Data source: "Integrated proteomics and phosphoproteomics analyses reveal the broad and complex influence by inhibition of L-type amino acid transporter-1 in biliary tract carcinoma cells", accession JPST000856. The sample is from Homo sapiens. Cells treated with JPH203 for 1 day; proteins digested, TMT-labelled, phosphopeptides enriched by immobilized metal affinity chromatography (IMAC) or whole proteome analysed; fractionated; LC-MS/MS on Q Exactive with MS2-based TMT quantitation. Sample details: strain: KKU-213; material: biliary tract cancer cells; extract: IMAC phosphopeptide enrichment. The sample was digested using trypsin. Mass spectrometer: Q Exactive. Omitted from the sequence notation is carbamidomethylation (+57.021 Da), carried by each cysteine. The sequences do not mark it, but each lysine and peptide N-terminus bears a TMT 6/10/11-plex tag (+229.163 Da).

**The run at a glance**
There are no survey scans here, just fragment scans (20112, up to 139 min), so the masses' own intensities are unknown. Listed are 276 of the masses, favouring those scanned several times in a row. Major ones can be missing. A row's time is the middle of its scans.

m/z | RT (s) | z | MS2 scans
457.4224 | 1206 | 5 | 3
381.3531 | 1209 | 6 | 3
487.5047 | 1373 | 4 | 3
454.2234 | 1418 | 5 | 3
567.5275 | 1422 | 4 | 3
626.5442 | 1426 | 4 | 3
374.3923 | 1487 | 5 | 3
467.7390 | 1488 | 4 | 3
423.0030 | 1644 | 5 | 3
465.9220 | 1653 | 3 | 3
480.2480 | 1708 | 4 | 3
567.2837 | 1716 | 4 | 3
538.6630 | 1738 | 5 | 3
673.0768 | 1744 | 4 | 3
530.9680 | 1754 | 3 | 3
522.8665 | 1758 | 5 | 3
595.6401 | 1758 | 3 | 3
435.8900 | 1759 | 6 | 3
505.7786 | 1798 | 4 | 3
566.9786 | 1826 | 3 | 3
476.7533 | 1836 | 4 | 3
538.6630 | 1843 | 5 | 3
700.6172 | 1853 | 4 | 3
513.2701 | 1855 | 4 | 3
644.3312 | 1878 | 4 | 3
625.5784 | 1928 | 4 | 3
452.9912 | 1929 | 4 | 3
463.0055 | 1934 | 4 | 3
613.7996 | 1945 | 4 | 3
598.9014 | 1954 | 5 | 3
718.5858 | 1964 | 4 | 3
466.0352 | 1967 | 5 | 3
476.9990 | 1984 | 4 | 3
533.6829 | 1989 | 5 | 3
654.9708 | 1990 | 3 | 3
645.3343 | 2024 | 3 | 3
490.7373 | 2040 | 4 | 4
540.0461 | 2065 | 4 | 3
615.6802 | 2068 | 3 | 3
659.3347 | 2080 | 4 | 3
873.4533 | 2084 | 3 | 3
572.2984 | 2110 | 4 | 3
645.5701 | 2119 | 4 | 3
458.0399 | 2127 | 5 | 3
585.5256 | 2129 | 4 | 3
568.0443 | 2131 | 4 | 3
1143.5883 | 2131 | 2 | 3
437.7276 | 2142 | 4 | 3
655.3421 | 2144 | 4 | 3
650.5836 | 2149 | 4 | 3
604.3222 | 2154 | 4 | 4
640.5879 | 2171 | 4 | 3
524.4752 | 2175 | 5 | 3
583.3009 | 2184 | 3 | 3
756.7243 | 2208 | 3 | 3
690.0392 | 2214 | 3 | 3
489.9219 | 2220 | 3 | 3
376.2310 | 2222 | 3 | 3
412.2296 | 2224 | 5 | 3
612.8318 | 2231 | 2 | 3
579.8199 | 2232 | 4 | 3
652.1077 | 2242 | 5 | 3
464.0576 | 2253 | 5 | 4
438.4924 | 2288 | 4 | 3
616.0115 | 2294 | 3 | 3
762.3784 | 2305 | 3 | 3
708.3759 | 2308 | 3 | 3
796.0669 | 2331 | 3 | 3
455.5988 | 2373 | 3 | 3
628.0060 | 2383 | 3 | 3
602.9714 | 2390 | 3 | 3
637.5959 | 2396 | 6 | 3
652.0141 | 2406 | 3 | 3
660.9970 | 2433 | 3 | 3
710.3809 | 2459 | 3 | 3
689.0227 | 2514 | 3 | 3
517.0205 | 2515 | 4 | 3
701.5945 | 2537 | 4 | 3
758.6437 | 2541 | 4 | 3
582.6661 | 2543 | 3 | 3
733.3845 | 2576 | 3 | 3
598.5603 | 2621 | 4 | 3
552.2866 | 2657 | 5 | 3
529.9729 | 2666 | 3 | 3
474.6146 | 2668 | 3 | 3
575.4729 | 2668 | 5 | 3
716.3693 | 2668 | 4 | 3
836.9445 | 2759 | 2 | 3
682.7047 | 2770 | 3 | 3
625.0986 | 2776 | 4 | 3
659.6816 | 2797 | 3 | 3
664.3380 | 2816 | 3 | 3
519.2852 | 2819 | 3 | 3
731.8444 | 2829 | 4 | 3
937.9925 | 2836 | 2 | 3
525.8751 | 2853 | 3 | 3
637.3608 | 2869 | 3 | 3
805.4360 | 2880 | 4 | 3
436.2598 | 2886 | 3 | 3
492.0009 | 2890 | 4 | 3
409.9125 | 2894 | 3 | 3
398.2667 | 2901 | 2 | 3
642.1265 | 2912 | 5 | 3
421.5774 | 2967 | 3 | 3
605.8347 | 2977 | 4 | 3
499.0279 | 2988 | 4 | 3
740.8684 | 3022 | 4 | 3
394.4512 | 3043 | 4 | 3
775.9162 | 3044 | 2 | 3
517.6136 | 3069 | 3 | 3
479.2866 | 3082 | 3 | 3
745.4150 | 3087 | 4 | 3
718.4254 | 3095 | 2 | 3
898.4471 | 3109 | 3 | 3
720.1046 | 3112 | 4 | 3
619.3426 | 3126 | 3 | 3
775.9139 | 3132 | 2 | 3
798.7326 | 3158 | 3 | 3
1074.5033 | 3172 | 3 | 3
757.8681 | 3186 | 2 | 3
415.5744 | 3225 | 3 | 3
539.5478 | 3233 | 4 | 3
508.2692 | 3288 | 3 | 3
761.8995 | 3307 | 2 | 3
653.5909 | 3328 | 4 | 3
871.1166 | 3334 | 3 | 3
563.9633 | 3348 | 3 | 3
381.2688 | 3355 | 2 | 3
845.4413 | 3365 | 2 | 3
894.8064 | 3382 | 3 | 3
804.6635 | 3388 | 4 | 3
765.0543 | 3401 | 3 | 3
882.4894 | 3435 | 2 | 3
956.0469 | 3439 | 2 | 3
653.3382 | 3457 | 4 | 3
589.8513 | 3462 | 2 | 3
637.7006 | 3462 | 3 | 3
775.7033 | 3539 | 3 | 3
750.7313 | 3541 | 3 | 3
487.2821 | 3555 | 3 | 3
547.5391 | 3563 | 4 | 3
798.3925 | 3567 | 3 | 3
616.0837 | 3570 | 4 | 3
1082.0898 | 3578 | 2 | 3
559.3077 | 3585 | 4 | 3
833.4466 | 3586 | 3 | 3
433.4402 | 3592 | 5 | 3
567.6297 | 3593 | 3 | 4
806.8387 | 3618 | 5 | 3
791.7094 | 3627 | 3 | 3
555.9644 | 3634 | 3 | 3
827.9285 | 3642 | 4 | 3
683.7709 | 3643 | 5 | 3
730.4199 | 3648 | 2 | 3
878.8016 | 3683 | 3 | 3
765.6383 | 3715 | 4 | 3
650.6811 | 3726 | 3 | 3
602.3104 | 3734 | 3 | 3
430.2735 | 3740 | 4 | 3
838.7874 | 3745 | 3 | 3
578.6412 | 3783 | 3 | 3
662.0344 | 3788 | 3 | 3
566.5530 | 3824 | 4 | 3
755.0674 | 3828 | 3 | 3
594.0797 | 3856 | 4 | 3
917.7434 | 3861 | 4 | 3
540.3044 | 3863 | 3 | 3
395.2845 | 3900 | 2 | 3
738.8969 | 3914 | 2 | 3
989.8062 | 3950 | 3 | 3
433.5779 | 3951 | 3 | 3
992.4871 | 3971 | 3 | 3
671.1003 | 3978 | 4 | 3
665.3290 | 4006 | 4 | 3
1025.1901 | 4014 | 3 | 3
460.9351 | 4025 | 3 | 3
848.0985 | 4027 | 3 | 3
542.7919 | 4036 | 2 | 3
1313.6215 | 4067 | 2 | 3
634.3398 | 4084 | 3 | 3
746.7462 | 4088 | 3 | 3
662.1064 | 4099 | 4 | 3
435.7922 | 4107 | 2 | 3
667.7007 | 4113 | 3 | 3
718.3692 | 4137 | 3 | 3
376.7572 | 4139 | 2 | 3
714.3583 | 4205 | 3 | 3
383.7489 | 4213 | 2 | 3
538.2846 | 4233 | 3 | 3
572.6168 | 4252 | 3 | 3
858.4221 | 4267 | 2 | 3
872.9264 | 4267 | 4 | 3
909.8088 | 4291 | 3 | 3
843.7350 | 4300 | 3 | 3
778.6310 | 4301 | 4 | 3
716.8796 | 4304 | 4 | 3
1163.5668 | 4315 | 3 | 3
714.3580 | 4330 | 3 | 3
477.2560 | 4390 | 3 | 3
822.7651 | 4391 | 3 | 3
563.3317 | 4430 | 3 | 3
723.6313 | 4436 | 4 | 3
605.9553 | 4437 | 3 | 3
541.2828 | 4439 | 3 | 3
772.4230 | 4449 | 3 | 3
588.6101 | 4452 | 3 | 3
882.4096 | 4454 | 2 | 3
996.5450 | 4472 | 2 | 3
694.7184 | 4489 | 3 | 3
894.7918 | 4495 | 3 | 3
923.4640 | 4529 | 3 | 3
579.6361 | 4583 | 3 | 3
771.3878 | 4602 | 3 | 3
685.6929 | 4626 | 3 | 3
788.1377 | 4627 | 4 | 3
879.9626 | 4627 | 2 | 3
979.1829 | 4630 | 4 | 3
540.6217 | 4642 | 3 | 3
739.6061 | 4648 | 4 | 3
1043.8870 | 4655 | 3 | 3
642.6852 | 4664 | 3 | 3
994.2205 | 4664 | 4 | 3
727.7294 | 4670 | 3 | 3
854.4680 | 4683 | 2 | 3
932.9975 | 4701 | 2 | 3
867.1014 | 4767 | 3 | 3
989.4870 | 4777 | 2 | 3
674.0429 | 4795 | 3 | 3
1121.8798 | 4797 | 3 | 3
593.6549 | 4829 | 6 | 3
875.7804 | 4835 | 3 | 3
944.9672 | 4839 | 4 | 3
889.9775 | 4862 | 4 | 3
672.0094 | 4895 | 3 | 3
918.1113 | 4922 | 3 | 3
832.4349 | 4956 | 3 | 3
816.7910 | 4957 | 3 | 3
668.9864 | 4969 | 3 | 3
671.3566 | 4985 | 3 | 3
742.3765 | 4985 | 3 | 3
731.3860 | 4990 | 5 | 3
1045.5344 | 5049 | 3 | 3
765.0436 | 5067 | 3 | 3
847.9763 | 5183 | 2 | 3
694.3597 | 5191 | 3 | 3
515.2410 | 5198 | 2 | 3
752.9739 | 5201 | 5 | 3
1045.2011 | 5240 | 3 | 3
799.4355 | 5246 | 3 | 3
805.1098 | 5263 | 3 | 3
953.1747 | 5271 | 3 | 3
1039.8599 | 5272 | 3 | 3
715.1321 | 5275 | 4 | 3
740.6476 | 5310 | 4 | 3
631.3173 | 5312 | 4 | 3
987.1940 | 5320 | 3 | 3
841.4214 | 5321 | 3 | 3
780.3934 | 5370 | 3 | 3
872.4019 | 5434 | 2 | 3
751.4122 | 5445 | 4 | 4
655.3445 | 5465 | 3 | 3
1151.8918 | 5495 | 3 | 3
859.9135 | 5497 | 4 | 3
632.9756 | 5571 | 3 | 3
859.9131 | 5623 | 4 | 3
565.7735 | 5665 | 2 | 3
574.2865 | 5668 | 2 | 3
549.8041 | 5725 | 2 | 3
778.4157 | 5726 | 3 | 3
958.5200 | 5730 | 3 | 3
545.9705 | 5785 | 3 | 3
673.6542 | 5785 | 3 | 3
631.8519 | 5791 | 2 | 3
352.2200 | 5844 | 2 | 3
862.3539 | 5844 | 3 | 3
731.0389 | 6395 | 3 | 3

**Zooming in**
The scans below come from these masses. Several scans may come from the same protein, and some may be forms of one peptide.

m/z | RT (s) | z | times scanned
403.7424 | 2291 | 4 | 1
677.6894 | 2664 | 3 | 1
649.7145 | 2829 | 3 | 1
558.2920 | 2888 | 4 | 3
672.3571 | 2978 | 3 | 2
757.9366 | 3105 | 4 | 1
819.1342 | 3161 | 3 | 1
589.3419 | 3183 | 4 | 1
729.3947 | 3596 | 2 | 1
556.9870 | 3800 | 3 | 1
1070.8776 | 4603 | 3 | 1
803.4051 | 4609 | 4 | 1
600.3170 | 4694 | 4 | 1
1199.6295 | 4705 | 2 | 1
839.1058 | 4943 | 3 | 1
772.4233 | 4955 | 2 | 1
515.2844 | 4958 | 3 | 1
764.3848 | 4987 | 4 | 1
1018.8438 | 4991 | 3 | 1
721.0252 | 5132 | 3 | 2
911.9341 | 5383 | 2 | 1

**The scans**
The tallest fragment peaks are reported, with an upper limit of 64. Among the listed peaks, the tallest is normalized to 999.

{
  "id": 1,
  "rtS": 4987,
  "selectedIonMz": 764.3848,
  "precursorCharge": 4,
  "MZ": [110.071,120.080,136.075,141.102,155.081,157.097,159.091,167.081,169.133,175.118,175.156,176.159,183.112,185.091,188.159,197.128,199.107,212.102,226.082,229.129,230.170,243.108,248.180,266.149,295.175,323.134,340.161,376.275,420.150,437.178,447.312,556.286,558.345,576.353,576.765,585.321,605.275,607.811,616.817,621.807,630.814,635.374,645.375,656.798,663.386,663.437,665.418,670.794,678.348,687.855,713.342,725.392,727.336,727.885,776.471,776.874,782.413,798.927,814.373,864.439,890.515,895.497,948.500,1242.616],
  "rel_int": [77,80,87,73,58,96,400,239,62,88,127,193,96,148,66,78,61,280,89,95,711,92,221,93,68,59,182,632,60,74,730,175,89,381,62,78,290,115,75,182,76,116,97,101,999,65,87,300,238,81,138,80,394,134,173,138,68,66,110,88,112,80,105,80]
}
What each peak is: 376.275 y1 +K, 447.312 y2 +A, 576.353 y3 +E, 663.386 y4 +S, 776.471 y5 +L, 890.515 y6 +N, 576.765 b7++, 605.275 b8++ +G, 670.794 b9++ +M, 727.336 b10++ +L, 776.874 b11++ +V, 558.345 y3-H2O, 645.375 y4-H2O, 556.286 b3-H3PO4, 1242.616 b9-H3PO4, 621.807 b9-H3PO4++, 678.348 b10-H3PO4++, 727.885 b11-H3PO4++, 864.439 b13-H3PO4++, 157.097 internal SP-CO, 167.081 internal SP-H2O, 185.091 internal SP, 212.102 internal PN, 243.108 internal NQ, 340.161 internal PNQ, 159.091 imm W, 230.170 cleaved tag
ID: S(ph)QERDNLGMLVWSPNQNLSEAK
Certainty: 99%
Protein: REST corepressor 1 (RCOR1, Q9UKL0)

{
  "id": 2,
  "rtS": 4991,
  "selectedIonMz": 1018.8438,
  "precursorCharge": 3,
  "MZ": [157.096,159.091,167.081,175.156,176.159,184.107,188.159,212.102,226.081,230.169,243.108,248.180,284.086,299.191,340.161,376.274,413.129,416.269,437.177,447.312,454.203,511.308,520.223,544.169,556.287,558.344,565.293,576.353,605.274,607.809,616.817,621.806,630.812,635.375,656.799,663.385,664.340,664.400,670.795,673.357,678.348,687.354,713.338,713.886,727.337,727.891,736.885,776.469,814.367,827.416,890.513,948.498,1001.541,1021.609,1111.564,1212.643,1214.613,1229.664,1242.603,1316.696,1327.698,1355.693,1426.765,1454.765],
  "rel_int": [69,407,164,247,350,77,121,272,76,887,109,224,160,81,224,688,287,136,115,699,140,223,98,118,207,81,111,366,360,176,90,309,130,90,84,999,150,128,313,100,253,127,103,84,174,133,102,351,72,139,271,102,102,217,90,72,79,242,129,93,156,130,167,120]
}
Same neutral mass as scan 1, at another charge and at about the same time. The peaks in common include that scan's b9++, b10++, y1, y2, y3, y4, y5 and y6.
What each peak is: 376.274 y1 +K, 447.312 y2 +A, 576.353 y3 +E, 663.385 y4 +S, 776.469 y5 +L, 890.513 y6 +N, 1229.664 y9 +PNQ, 1316.696 y10 +S, 520.223 b6++, 605.274 b8++ +LG, 670.795 b9++ +M, 727.337 b10++ +L, 558.344 y3-H2O, 1001.541 y7-NH3, 1212.643 y9-NH3, 556.287 b3-H3PO4, 827.416 b5-H3PO4, 1111.564 b8-H3PO4, 1242.603 b9-H3PO4, 621.806 b9-H3PO4++, 1355.693 b10-H3PO4, 678.348 b10-H3PO4++, 1454.765 b11-H3PO4, 184.107 internal PN-CO, 212.102 internal PN, 243.108 internal NQ, 340.161 internal PNQ, 454.203 internal PNQN, 159.091 imm W, 230.169 cleaved tag
ID: S(ph)QERDNLGMLVWSPNQNLSEAK
Certainty: 99%
Protein: REST corepressor 1 (RCOR1, Q9UKL0)

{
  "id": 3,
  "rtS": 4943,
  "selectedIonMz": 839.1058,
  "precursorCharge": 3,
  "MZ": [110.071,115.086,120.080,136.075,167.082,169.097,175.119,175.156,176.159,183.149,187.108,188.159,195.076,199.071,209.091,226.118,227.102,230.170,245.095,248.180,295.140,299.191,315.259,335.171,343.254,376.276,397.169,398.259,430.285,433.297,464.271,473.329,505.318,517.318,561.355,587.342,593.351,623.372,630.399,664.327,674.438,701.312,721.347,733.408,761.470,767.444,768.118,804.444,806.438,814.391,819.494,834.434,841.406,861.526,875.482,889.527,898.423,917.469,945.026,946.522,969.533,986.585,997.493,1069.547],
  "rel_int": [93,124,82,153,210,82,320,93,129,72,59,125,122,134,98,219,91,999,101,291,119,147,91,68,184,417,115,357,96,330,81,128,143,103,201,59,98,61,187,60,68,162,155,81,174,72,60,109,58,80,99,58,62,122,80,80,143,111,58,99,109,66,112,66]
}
What each peak is: 376.276 y1 +K, 433.297 y2 +G, 561.355 y3 +Q, 674.438 y4 +L, 761.470 y5 +S, 889.527 y6 +Q, 986.585 y7 +P, 397.169 b1 +S(ph), 664.327 b4 +VPA, 721.347 b5 +G, 834.434 b6 +L, 398.259 b2-H3PO4, 623.372 b5-H3PO4, 917.469 b7-H3PO4, 806.438 prec-H3PO4+++, 226.118 internal PAG, 230.170 cleaved tag
ID: S(ph)VPAGLT(ph)LQSVSPQSLQGK
Certainty: 70%
Competing matches: S(ph)VPAGLTLQSVS(ph)PQSLQGK (confidence 20%); S(ph)VPAGLTLQS(ph)VSPQSLQGK (confidence 10%)
The fragments leave the site open.
Protein: Pleckstrin homology domain-containing family A member 5 (PLEKHA5, Q9HAU0)

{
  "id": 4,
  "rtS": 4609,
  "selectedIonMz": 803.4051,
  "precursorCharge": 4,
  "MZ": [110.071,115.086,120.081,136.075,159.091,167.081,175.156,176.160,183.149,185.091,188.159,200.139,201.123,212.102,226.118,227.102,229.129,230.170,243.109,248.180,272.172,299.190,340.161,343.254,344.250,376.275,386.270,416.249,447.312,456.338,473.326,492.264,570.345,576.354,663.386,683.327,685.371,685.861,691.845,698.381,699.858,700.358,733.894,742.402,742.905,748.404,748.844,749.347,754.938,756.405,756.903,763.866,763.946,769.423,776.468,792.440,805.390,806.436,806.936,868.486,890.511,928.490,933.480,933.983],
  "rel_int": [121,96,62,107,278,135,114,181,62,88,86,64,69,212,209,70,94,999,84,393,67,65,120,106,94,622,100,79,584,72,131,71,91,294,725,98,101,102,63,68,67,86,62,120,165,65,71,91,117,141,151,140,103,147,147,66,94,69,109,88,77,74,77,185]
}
Compared with scan 1, this peptide measures about 156.08 Da heavier. The peaks in common include scan 1's y1, y2, y3, y4, y5 and y6. Shifted by that mass, divided by the ion's charge: that scan's b8++ to 683.327 (b9++ here), b9++ to 748.844 (b10++ here), b10++ to 805.390 (b11++ here).
What each peak is: 376.275 y1 +K, 447.312 y2 +A, 576.354 y3 +E, 663.386 y4 +S, 776.468 y5 +L, 890.511 y6 +N, 386.270 b1 +R, 683.327 b9++, 748.844 b10++ +M, 805.390 b11++ +L, 868.486 b5-H3PO4, 492.264 b6-H3PO4++, 699.858 b10-H3PO4++, 756.405 b11-H3PO4++, 340.161 internal PNQ, 159.091 imm W, 230.170 cleaved tag, 700.358 b10-H3PO4++ iso1, 749.347 b10++ iso1, 756.903 b11-H3PO4++ iso1
ID: RS(ph)QERDNLGMLVWSPNQNLSEAK
Certainty: 98%
Protein: REST corepressor 1 (RCOR1, Q9UKL0)

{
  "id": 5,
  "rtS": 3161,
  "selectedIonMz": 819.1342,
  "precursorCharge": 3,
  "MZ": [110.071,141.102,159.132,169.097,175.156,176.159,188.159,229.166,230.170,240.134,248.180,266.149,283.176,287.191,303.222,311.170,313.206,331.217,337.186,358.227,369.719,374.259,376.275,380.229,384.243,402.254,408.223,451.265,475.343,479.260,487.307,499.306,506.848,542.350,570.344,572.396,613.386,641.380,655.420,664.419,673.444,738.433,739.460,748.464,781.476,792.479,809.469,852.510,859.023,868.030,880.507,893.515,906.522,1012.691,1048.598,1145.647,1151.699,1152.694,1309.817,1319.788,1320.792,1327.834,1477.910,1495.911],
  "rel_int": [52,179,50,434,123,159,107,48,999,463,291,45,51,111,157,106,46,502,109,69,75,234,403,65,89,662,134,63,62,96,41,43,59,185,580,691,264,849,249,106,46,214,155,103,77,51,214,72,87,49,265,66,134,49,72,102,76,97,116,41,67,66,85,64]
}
What each peak is: 376.275 y1 +K, 475.343 y2 +V, 572.396 y3 +P, 331.217 b1 +T, 402.254 b2 +A, 499.306 b3 +P, 570.344 b4 +A, 641.380 b5 +A, 738.433 b6 +P, 809.469 b7 +A, 880.507 b8 +A, 1048.598 b10 +PA, 1145.647 b11 +P, 1012.691 y5-H3PO4, 506.848 y5-H3PO4++, 1309.817 y8-H3PO4, 655.420 y8-H3PO4++, 1477.910 y10-H3PO4, 739.460 y10-H3PO4++, 859.023 y13-H3PO4++, 384.243 b2-H2O, 893.515 b15-H3PO4++, 303.222 a1, 374.259 a2, 542.350 a4, 613.386 a5, 781.476 a7, 852.510 a8, 141.102 internal AP-CO, 169.097 internal AP, 240.134 internal APA, 266.149 internal PAP, 311.170 internal APAA, 337.186 internal PAAP, 408.223 internal PAAPA, 479.260 internal PAAPAA, 487.307 internal EK, 230.170 cleaved tag
ID: TAPAAPAAPAPAEKT(ph)PVK
Certainty: 99%
Protein: Histone H1.4 (H1-4, P10412)

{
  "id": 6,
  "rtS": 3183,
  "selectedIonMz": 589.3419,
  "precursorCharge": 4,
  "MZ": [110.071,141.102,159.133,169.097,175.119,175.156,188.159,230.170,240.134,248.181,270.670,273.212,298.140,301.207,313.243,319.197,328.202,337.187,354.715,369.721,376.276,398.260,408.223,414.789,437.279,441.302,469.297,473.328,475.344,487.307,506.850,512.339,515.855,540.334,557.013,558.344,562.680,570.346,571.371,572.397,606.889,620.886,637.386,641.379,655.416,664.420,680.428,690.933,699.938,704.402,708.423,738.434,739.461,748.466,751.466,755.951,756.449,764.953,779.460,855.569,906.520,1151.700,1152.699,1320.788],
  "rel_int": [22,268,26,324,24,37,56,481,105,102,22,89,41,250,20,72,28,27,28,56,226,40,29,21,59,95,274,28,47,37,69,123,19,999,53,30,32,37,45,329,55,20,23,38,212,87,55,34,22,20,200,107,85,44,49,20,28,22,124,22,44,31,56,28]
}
Against scan 5, this peptide measures about 101.04 Da lighter. The peaks in common include scan 5's y1, y2 and y3. Shifted by that mass: scan 5's b2 to 301.207 (b1 here), b3 to 398.260 (b2 here), b4 to 469.297 (b3 here), b5 to 540.334 (b4 here), b6 to 637.386 (b5 here).
What each peak is: 376.276 y1 +K, 475.344 y2 +V, 572.397 y3 +P, 704.402 y8++, 301.207 b1 +A, 398.260 b2 +P, 469.297 b3 +A, 540.334 b4 +A, 637.386 b5 +P, 708.423 b6 +A, 779.460 b7 +A, 506.850 y5-H3PO4++, 571.371 y6-H3PO4++, 606.889 y7-H3PO4++, 655.416 y8-H3PO4++, 690.933 y9-H3PO4++, 739.461 y10-H3PO4++, 273.212 a1, 441.302 a3, 512.339 a4, 680.428 a6, 751.466 a7, 141.102 internal PA-CO, 169.097 internal PA, 240.134 internal PAA, 298.140 internal PAE, 337.187 internal PAAP, 408.223 internal PAAPA, 487.307 internal EK, 558.344 internal AEK, 230.170 cleaved tag
ID: APAAPAAPAPAEKT(ph)PVK
Certainty: 99%
Protein: Histone H1.4 (H1-4, P10412)

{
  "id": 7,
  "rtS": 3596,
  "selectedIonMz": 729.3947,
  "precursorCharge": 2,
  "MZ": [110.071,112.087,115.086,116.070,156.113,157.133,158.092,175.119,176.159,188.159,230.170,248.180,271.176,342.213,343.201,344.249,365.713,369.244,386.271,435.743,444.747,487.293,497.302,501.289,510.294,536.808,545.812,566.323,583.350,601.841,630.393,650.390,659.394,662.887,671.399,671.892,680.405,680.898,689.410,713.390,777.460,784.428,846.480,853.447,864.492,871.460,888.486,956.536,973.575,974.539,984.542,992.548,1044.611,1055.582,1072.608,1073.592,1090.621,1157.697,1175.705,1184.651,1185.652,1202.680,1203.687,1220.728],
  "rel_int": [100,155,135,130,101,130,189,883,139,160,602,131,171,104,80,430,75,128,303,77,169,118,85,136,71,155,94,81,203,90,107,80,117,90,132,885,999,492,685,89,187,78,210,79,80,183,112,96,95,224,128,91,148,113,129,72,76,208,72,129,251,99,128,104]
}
What each peak is: 175.119 y1 +R, 630.393 y6, 777.460 y7 +F, 386.271 b1 +R, 158.092 y1-NH3, 271.176 y2-NH3, 342.213 y3-NH3, 846.480 y8-H3PO4, 974.539 y9-H3PO4, 497.302 b2-NH3, 583.350 b3-H3PO4, 888.486 b6-H3PO4, 444.747 b6-H3PO4++, 501.289 b7-H3PO4++, 1072.608 b8-H3PO4, 536.808 b8-H3PO4++, 680.405 prec-H3PO4++, 112.087 imm R-NH3, 230.170 cleaved tag
ID: RQS(ph)FASLALR
Certainty: 99%
Protein: Isoform 2 of Ankyrin-3 (ANK3, Q12955-4) (or a close relative)

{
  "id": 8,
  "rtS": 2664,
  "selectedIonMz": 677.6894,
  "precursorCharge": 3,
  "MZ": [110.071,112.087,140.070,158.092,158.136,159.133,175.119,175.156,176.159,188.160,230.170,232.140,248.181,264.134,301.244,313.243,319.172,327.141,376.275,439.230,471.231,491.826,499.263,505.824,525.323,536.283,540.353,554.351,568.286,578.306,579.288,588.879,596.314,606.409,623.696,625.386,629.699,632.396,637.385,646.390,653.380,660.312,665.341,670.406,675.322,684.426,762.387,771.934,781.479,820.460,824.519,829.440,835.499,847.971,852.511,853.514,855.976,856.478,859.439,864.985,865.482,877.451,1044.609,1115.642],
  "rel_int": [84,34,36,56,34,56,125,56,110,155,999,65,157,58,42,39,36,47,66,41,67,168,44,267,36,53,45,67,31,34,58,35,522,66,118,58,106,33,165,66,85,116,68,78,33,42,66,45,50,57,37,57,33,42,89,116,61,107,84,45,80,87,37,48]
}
What each peak is: 175.119 y1 +R, 232.140 y2 +G, 319.172 y3 +S, 660.312 y6 +PPM(ox), 525.323 b3 +PPT, 653.380 b4 +Q, 505.824 b5++ +K, 554.351 b6++ +P, 158.092 y1-NH3, 499.263 y5-CH4SO, 596.314 y6-CH4SO, 637.385 b8-H3PO4++, 625.386 a4, 112.087 imm R-NH3, 230.170 cleaved tag
ID: PPTQKPPS(ph)PPM(ox)SGR
Certainty: 99%
Protein: Abl interactor 1 (ABI1, Q8IZP0)

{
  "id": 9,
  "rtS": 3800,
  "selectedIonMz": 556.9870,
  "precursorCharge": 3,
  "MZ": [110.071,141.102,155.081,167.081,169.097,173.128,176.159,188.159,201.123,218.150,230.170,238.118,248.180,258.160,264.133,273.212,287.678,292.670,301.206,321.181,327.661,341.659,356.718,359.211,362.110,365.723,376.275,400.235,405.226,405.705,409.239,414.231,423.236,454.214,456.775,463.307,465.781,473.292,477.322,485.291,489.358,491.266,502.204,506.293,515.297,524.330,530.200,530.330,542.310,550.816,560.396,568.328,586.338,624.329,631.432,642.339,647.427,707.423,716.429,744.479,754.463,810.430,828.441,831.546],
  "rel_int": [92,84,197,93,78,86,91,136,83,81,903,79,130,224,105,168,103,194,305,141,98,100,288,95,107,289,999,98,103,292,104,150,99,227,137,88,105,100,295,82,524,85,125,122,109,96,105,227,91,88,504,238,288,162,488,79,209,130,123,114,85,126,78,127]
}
What each peak is: 376.275 y1 +K, 489.358 y2 +L, 560.396 y3 +A, 631.432 y4 +A, 831.546 y6 +SL, 359.211 b1 +E, 258.160 b2++ +R, 341.659 b3++ +S(ph), 292.670 b3-H3PO4++, 321.181 b4-H3PO4++, 414.231 b6-H3PO4++, 454.214 b6-H2O++, 506.293 b8-H3PO4++, 524.330 prec-H3PO4+++, 230.170 cleaved tag
ID: ERS(ph)GVSLAALK
Certainty: 99%
Protein: Histone H1.4 (H1-4, P10412) (or a close relative)

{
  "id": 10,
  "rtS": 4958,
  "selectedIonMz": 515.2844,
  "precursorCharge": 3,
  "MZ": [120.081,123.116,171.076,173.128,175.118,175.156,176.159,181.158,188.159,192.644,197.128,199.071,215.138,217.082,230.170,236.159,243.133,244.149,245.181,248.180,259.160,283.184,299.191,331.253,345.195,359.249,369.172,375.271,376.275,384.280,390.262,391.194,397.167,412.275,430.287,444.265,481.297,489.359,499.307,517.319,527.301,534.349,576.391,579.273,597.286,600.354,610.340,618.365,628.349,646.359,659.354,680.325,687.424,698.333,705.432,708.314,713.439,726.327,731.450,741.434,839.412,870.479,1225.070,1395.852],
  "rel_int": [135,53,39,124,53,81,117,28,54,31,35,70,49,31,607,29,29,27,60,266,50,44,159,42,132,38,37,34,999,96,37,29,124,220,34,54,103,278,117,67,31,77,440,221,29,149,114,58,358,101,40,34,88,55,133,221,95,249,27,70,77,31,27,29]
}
What each peak is: 376.275 y1 +K, 489.359 y2 +L, 245.181 y2++, 576.391 y3 +S, 705.432 y4 +E, 397.167 b1 +S(ph), 597.286 b3 +LS, 726.327 b4 +E, 839.412 b5 +L, 359.249 y1-NH3, 687.424 y4-H2O, 412.275 b2-H3PO4, 499.307 b3-H3PO4, 579.273 b3-H2O, 628.349 b4-H3PO4, 708.314 b4-H2O, 741.434 b5-H3PO4, 870.479 b6-H3PO4, 369.172 a1, 698.333 a4, 199.071 internal SE-H2O, 215.138 internal EL-CO, 217.082 internal SE, 243.133 internal EL, 230.170 cleaved tag
ID: S(ph)LSELESLK
Certainty: 99%
Protein: Oxysterol-binding protein 1 (OSBP, P22059)

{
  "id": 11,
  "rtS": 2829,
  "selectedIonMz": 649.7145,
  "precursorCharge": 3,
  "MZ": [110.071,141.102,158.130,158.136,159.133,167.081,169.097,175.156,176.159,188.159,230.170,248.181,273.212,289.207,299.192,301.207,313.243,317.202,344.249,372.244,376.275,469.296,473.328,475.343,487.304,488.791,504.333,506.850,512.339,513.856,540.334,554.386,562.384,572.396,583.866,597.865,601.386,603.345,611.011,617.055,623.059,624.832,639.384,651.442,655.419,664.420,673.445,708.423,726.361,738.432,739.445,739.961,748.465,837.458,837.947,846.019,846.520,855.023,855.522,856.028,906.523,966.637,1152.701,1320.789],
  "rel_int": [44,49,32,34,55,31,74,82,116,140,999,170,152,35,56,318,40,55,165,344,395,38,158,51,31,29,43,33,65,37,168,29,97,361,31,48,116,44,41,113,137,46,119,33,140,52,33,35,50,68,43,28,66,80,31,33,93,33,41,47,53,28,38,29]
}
Against scan 6, this peptide measures about 407.22 Da lighter. Shared peaks include that scan's b1, y1, y2 and y3. Moved by the same mass: that scan's b7 to 372.244 (b2 here).
What each peak is: 376.275 y1 +K, 475.343 y2 +V, 572.396 y3 +P, 301.207 b1 +A, 372.244 b2 +A, 469.296 b3 +P, 540.334 b4 +A, 708.423 b6 +PA, 837.458 b7 +E, 597.865 b8++ +K, 554.386 y3-H2O, 506.850 y5-H3PO4++, 655.419 y8-H3PO4++, 639.384 b9-H3PO4++, 273.212 a1, 344.249 a2, 512.339 a4, 617.055 prec-H3PO4+++, 141.102 internal AP-CO, 169.097 internal AP, 487.304 internal EK, 230.170 cleaved tag
ID: AAPAPAEKT(ph)PVK
Certainty: 99%
Protein: Histone H1.4 (H1-4, P10412)

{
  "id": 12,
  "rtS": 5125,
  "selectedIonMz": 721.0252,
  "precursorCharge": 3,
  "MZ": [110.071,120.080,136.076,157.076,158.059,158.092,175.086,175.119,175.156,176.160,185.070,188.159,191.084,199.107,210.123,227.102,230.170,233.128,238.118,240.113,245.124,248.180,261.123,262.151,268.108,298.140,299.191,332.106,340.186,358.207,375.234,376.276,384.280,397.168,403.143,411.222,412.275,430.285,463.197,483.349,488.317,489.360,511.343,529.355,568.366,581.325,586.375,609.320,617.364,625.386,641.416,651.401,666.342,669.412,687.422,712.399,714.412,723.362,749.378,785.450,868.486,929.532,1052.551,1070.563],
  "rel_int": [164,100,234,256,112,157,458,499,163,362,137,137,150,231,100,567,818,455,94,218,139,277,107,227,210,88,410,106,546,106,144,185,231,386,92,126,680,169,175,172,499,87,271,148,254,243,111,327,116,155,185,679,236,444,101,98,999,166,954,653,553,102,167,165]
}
What each peak is: 175.119 y1 +R, 262.151 y2 +S, 375.234 y3 +L, 488.317 y4 +L, 1052.551 y8, 397.168 b1 +S(ph), 158.092 y1-NH3, 245.124 y2-NH3, 358.207 y3-NH3, 412.275 b2-H3PO4, 230.170 cleaved tag
ID: S(ph)LENENLQRLS(ph)LLSR
Certainty: 95%
Protein: 5'-3' DNA helicase ZGRF1 (ZGRF1, Q86YA3)

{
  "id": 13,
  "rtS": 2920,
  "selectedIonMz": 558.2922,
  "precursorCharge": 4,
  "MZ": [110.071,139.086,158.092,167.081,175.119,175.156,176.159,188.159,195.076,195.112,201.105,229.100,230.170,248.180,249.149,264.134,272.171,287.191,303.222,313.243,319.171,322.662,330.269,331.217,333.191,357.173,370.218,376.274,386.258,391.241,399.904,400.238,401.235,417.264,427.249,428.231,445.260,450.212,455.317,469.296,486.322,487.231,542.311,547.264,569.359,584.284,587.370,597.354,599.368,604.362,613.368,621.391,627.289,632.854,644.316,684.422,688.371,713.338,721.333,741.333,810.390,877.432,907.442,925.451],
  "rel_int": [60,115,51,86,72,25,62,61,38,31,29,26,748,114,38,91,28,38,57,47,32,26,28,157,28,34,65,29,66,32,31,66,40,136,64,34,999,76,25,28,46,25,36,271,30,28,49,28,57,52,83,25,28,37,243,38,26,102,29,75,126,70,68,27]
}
What each peak is: 175.119 y1 +R, 319.171 y3 +SG, 450.212 y4 +M, 547.264 y5 +P, 644.316 y6 +P, 322.662 y6++, 331.217 b1 +T, 445.260 b2 +N, 542.311 b3 +P, 613.368 b7++, 158.092 y1-NH3, 627.289 y6-NH3, 713.338 y7-H3PO4, 357.173 y7-H3PO4++, 810.390 y8-H3PO4, 907.442 y9-H3PO4, 632.854 y10-H3PO4++, 427.249 b2-H2O, 428.231 b2-NH3, 604.362 b7-H2O++, 303.222 a1, 417.264 a2, 195.112 internal PP, 201.105 internal PM-CO, 229.100 internal PM, 455.317 internal KP, 486.322 internal QK, 569.359 internal TQK-H2O, 587.370 internal TQK, 684.422 internal PTQK, 230.170 cleaved tag
ID: TNPPTQKPPS(ph)PPMSGR
Certainty: 99%
Protein: Abl interactor 1 (ABI1, Q8IZP0)

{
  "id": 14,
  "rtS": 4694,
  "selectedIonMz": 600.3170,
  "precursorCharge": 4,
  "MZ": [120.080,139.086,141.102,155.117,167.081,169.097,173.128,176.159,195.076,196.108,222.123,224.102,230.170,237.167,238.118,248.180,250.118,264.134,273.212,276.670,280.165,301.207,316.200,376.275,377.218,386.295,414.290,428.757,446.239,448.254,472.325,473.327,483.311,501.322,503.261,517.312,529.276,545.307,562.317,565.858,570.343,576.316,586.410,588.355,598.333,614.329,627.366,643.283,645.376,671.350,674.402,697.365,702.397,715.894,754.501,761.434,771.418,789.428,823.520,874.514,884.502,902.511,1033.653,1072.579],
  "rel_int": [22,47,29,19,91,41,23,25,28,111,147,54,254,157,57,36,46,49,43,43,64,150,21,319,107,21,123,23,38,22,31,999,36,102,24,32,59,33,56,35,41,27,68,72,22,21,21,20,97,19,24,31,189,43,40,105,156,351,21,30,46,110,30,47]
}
What each peak is: 376.275 y1 +K, 473.327 y2 +P, 237.167 y2++, 586.410 y3 +L, 754.501 y5 +PA, 301.207 b1 +A, 414.290 b2 +L, 501.322 b3 +S, 588.355 b4 +S, 645.376 b5 +G, 702.397 b6 +G, 789.428 b7 +S, 902.511 b8 +I, 823.520 y6-H3PO4, 1033.653 y8-H3PO4, 565.858 y9-H3PO4++, 483.311 b3-H2O, 570.343 b4-H2O, 627.366 b5-H2O, 771.418 b7-H2O, 884.502 b8-H2O, 1072.579 b10-H3PO4, 273.212 a1, 386.295 a2, 674.402 a6, 761.434 a7, 874.514 a8, 141.102 internal PA-CO, 169.097 internal PA, 643.283 internal PPLS(ph)PA, 230.170 cleaved tag
ID: ALSSGGSITS(ph)PPLS(ph)PALPK
Certainty: 85%
Competing matches: ALSSGGSIT(ph)SPPLS(ph)PALPK (confidence 10%)
The fragments leave the site open.
Protein: GRB10-interacting GYF protein 2 (GIGYF2, Q6Y7W6)

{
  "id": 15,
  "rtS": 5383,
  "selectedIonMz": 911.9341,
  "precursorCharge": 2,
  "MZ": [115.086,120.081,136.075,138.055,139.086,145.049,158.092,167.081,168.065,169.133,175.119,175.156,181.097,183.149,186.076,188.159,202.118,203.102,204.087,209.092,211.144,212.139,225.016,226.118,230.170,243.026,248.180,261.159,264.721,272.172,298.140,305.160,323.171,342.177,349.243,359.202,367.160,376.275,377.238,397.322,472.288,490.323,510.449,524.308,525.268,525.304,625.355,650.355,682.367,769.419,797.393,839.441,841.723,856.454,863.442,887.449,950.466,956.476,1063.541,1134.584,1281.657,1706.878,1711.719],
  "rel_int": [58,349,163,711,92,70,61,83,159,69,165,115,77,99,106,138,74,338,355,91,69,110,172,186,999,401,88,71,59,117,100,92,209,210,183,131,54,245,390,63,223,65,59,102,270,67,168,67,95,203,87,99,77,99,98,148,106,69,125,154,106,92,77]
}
What each peak is: 175.119 y1 +R, 359.202 y3 +PS, 472.288 y4 +L, 769.419 y7 +PAE, 377.238 b1 +F, 524.308 b2 +F, 625.355 b3 +T, 887.449 b5 +FD, 158.092 y1-NH3, 342.177 y3-NH3, 956.476 b6-H3PO4, 349.243 a1, 298.140 internal PAE, 120.081 imm F, 230.170 cleaved tag
ID: FFTFDS(ph)PAELPSR
Certainty: 99%
Protein: Torsin-4A (TOR4A, Q9NXH8)

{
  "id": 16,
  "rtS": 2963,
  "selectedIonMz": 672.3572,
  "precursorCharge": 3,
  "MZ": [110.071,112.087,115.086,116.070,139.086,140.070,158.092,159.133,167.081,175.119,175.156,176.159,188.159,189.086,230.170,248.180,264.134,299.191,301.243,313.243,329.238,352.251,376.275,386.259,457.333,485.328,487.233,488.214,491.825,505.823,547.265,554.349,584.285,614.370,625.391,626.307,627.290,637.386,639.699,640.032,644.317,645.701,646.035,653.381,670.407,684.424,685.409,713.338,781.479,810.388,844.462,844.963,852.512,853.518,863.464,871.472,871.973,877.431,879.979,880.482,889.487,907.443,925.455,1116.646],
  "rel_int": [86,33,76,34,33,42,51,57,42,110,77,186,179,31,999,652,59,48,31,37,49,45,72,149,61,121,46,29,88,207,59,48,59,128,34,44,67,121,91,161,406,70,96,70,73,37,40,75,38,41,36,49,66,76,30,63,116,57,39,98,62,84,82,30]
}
Against scan 8, this peptide measures about 16.00 Da lighter. Recurring here: scan 8's b4, b5++, b6++ and y1. Shifted by that mass: that scan's y6 to 644.317.
What each peak is: 175.119 y1 +R, 547.265 y5, 644.317 y6 +P, 653.381 b4, 505.823 b5++ +K, 554.349 b6++ +P, 158.092 y1-NH3, 626.307 y6-H2O, 627.290 y6-NH3, 713.338 y7-H3PO4, 810.388 y8-H3PO4, 907.443 y9-H3PO4, 637.386 b8-H3PO4++, 625.391 a4, 639.699 prec-H3PO4+++, 684.424 internal PTQK, 781.479 internal PTQKP, 112.087 imm R-NH3, 230.170 cleaved tag, 640.032 prec-H3PO4+++ iso1
ID: PPTQKPPS(ph)PPMSGR
Certainty: 99%
Protein: Abl interactor 1 (ABI1, Q8IZP0)

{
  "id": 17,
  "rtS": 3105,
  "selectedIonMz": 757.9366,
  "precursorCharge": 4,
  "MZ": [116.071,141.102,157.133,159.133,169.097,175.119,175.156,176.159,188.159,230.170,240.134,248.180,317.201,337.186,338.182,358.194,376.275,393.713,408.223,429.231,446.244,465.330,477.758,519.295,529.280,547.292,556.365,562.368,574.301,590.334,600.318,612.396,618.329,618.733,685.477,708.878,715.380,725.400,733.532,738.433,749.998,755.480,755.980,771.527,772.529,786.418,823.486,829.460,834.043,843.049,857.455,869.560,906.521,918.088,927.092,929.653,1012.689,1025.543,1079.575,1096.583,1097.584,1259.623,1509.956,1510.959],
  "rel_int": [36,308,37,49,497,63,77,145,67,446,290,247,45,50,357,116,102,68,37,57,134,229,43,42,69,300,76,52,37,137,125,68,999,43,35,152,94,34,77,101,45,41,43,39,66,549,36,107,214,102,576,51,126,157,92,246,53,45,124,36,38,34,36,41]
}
What each peak is: 376.275 y1 +K, 733.532 y2 +K, 929.653 y4 +PV, 465.330 y4++, 317.201 b1 +S, 446.244 b2 +E, 547.292 b3 +T, 618.329 b4 +A, 715.380 b5 +P, 786.418 b6 +A, 857.455 b7 +A, 1025.543 b9 +PA, 1096.583 b10 +A, 1012.689 y5-H3PO4, 685.477 y6-H3PO4++, 749.998 y7-H3PO4++, 834.043 y9-H3PO4++, 869.560 y10-H3PO4++, 918.088 y11-H3PO4++, 529.280 b3-H2O, 600.318 b4-H2O, 519.295 a3, 590.334 a4, 829.460 a7, 141.102 internal AP-CO, 169.097 internal AP, 240.134 internal APA, 337.186 internal PAAP, 408.223 internal PAAPA, 823.486 internal PAPAEK, 230.170 cleaved tag, 1097.584 b10 iso1
ID: SETAPAAPAAPAPAEKT(ph)PVKK
Certainty: 99%
Protein: Histone H1.4 (H1-4, P10412)

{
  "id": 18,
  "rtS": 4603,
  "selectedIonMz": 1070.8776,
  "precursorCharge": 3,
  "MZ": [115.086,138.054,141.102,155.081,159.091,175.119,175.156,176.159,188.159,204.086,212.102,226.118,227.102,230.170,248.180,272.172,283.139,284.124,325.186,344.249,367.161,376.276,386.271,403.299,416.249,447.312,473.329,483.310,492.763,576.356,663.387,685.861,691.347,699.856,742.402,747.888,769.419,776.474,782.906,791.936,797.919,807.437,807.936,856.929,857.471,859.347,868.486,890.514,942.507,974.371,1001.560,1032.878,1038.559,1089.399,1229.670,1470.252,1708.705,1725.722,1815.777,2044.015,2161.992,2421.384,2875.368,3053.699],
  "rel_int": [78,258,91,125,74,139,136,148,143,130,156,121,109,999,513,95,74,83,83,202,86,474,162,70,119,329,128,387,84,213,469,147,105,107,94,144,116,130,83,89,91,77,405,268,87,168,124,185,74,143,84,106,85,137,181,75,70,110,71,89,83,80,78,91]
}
Same neutral mass as scan 4, at another charge and at about the same time. A modification may sit on another residue here, which would move the fragments between the two sites. Recurring here: that scan's b1, y1, y2, y3, y4, y5 and y6.
What each peak is: 376.276 y1 +K, 447.312 y2 +A, 576.356 y3 +E, 663.387 y4 +S, 776.474 y5 +L, 890.514 y6 +N, 1229.670 y9 +PNQ, 386.271 b1 +R, 699.856 b10-H2O++, 159.091 imm W, 230.170 cleaved tag
ID: RSQERDNLGMLVWS(ph)PNQNLSEAK
Certainty: 85%
Competing matches: RS(ph)QERDNLGMLVWSPNQNLSEAK (confidence 5%)
The fragments leave the site open.
Protein: REST corepressor 1 (RCOR1, Q9UKL0)

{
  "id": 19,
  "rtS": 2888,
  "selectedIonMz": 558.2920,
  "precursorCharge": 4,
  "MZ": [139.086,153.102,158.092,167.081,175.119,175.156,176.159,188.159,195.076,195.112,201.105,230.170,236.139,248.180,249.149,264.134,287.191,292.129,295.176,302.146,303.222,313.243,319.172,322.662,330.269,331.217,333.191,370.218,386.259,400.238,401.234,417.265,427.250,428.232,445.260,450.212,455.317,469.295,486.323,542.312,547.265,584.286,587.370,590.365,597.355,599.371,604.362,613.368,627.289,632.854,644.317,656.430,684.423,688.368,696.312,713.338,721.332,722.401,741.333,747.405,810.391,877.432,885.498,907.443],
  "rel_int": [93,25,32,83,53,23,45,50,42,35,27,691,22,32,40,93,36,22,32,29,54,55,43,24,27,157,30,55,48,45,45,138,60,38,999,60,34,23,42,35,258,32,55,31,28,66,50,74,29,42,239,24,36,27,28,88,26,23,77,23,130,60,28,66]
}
Same precursor as scan 13. Shared peaks include that scan's b3, b7++, y1, y3, y4, y5, y6 and y6++.
What each peak is: 175.119 y1 +R, 319.172 y3 +SG, 450.212 y4 +M, 547.265 y5 +P, 644.317 y6 +P, 322.662 y6++, 331.217 b1 +T, 445.260 b2 +N, 542.312 b3 +P, 613.368 b7++, 158.092 y1-NH3, 302.146 y3-NH3, 627.289 y6-NH3, 713.338 y7-H3PO4, 810.391 y8-H3PO4, 907.443 y9-H3PO4, 632.854 y10-H3PO4++, 747.405 y12-H3PO4++, 427.250 b2-H2O, 428.232 b2-NH3, 722.401 b5-H2O, 604.362 b7-H2O++, 303.222 a1, 417.265 a2, 195.112 internal PP, 455.317 internal KP, 486.323 internal QK, 587.370 internal TQK, 684.423 internal PTQK, 230.170 cleaved tag
ID: TNPPTQKPPS(ph)PPMSGR
Certainty: 99%
Protein: Abl interactor 1 (ABI1, Q8IZP0)

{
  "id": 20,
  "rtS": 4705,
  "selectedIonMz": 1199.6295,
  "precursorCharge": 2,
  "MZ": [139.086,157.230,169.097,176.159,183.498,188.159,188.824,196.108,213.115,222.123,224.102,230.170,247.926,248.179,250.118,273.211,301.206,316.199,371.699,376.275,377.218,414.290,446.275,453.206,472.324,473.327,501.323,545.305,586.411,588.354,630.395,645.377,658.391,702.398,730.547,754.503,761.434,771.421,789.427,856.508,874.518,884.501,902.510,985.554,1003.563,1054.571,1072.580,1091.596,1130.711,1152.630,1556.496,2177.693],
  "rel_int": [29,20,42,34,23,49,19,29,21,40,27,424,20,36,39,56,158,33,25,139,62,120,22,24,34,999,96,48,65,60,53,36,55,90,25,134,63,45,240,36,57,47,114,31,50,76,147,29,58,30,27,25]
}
The same neutral mass as scan 14, in a different charge state and at about the same time. The peaks in common include that scan's b5, b6, b7, b8, y1, y2, y3 and y5.
What each peak is: 376.275 y1 +K, 473.327 y2 +P, 586.411 y3 +L, 754.503 y5 +PA, 301.206 b1 +A, 414.290 b2 +L, 501.323 b3 +S, 588.354 b4 +S, 645.377 b5 +G, 702.398 b6 +G, 789.427 b7 +S, 902.510 b8 +I, 1003.563 b9 +T, 1130.711 y9-H3PO4, 771.421 b7-H2O, 884.501 b8-H2O, 985.554 b9-H2O, 1072.580 b10-H3PO4, 273.211 a1, 761.434 a7, 874.518 a8, 169.097 internal PA, 230.170 cleaved tag
ID: ALSSGGSITS(ph)PPLS(ph)PALPK
Certainty: 98%
Protein: GRB10-interacting GYF protein 2 (GIGYF2, Q6Y7W6)

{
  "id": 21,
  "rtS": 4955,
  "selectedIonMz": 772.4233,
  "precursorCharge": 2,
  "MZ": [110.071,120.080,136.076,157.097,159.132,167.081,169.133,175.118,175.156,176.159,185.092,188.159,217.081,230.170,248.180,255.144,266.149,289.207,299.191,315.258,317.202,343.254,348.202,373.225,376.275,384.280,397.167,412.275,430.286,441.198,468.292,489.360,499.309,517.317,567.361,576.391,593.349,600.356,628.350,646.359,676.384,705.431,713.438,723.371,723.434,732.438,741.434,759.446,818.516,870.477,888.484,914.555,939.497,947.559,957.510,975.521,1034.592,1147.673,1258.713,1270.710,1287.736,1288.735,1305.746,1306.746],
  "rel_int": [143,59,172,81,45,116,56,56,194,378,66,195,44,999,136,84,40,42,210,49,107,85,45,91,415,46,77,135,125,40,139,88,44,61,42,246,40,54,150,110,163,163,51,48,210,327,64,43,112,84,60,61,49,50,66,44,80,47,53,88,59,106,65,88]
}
The same neutral mass as scan 10, in a different charge state and at about the same time. Recurring here: that scan's b1, y1, y2, y3 and y4.
What each peak is: 376.275 y1 +K, 489.360 y2 +L, 576.391 y3 +S, 705.431 y4 +E, 818.516 y5 +L, 947.559 y6 +E, 1034.592 y7 +S, 1147.673 y8 +L, 397.167 b1 +S(ph), 412.275 b2-H3PO4, 499.309 b3-H3PO4, 628.350 b4-H3PO4, 741.434 b5-H3PO4, 870.477 b6-H3PO4, 957.510 b7-H3PO4, 723.434 prec-H3PO4++, 230.170 cleaved tag
ID: S(ph)LSELESLK
Certainty: 95%
Protein: Oxysterol-binding protein 1 (OSBP, P22059)

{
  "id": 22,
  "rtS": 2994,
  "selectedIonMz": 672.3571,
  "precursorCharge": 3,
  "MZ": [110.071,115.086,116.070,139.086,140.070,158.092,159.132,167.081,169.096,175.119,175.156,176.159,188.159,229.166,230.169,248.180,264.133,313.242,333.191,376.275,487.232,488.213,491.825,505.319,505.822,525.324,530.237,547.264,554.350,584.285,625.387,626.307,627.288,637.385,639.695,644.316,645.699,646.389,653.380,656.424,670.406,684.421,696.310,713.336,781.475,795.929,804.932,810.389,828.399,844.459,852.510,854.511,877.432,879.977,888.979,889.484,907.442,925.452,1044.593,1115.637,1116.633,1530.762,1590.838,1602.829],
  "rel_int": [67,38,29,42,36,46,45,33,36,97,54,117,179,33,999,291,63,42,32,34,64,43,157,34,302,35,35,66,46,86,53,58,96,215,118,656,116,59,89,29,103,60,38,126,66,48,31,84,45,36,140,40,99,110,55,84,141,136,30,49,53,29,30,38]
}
The same precursor as scan 16. Shared peaks include scan 16's b4, b5++, b6++, y1, y5 and y6.
What each peak is: 175.119 y1 +R, 547.264 y5, 644.316 y6 +P, 525.324 b3 +PPT, 653.380 b4 +Q, 505.822 b5++ +K, 554.350 b6++ +P, 158.092 y1-NH3, 530.237 y5-NH3, 626.307 y6-H2O, 627.288 y6-NH3, 713.336 y7-H3PO4, 810.389 y8-H3PO4, 907.442 y9-H3PO4, 795.929 y13-H3PO4++, 637.385 b8-H3PO4++, 625.387 a4, 639.695 prec-H3PO4+++, 684.421 internal PTQK, 781.475 internal PTQKP, 230.169 cleaved tag
ID: PPTQKPPS(ph)PPMSGR
Certainty: 99%
Protein: Abl interactor 1 (ABI1, Q8IZP0)

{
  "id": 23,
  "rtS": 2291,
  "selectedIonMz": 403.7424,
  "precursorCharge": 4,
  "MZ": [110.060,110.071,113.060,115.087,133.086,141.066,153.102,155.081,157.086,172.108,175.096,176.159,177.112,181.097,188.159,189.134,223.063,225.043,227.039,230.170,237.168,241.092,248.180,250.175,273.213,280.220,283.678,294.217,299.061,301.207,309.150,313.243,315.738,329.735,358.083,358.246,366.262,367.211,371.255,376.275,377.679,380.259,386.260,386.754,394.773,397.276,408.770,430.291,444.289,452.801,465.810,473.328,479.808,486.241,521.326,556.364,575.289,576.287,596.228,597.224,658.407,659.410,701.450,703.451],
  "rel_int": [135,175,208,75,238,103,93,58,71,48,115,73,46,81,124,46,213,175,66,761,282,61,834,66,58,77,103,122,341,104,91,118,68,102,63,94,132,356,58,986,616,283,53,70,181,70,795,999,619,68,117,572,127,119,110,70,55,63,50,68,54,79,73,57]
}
What each peak is: 376.275 y1 +K, 473.328 y2 +P, 237.168 y2++, 294.217 b1++ +K, 329.735 b2++ +A, 380.259 b3++ +T, 408.770 b4++ +G, 444.289 b5++ +A, 479.808 b6++ +A, 556.364 y3-H3PO4, 371.255 b3-H2O++, 521.326 b7-H3PO4++, 230.170 cleaved tag
ID: KATGAAT(ph)PK
Certainty: 99%
Protein: Histone H1.4 (H1-4, P10412)

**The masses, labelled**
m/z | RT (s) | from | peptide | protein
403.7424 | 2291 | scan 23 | KATGAAT(ph)PK | H1-4
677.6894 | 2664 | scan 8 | PPTQKPPS(ph)PPM(ox)SGR | ABI1
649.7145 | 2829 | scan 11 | AAPAPAEKT(ph)PVK | H1-4
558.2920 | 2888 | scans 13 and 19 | TNPPTQKPPS(ph)PPMSGR | ABI1
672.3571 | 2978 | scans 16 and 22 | PPTQKPPS(ph)PPMSGR | ABI1
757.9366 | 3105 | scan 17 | SETAPAAPAAPAPAEKT(ph)PVKK | H1-4
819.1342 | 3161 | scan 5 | TAPAAPAAPAPAEKT(ph)PVK | H1-4
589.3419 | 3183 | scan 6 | APAAPAAPAPAEKT(ph)PVK | H1-4
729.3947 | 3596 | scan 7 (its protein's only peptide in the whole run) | RQS(ph)FASLALR | ANK3 (or a close relative) (rests on one peptide)
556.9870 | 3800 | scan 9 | ERS(ph)GVSLAALK | H1-4 (or a close relative)
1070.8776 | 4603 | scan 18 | RSQERDNLGMLVWS(ph)PNQNLSEAK (site uncertain) | RCOR1
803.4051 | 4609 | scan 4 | RS(ph)QERDNLGMLVWSPNQNLSEAK | RCOR1
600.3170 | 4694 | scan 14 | ALSSGGSITS(ph)PPLS(ph)PALPK (site uncertain) | GIGYF2
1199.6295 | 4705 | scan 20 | ALSSGGSITS(ph)PPLS(ph)PALPK | GIGYF2
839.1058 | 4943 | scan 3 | S(ph)VPAGLT(ph)LQSVSPQSLQGK (site uncertain) | PLEKHA5
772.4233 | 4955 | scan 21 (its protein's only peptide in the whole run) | S(ph)LSELESLK | OSBP (rests on one peptide)
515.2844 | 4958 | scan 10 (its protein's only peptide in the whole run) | S(ph)LSELESLK | OSBP (rests on one peptide)
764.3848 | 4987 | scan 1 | S(ph)QERDNLGMLVWSPNQNLSEAK | RCOR1
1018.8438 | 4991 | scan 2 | S(ph)QERDNLGMLVWSPNQNLSEAK | RCOR1
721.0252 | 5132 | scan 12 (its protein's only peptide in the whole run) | S(ph)LENENLQRLS(ph)LLSR | ZGRF1 (rests on one peptide)
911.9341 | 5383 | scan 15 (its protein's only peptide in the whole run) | FFTFDS(ph)PAELPSR | TOR4A (rests on one peptide)

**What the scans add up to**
- Scans 1, 2, 4 and 18: 2 peptides of REST corepressor 1 (RCOR1, Q9UKL0). These scans cover residues 126-148 of its 485 residues.
- Scans 5, 6, 9, 11, 17 and 23: 6 peptides of Histone H1.4 (H1-4, P10412). These scans cover residues 2-22, 53-63 and 140-148 of its 219 residues. 1 of the peptides could also come from a close relative.
- Scans 8, 13, 16, 19 and 22: 2 peptides of Abl interactor 1 (ABI1, Q8IZP0). These scans cover residues 174-189 of its 508 residues.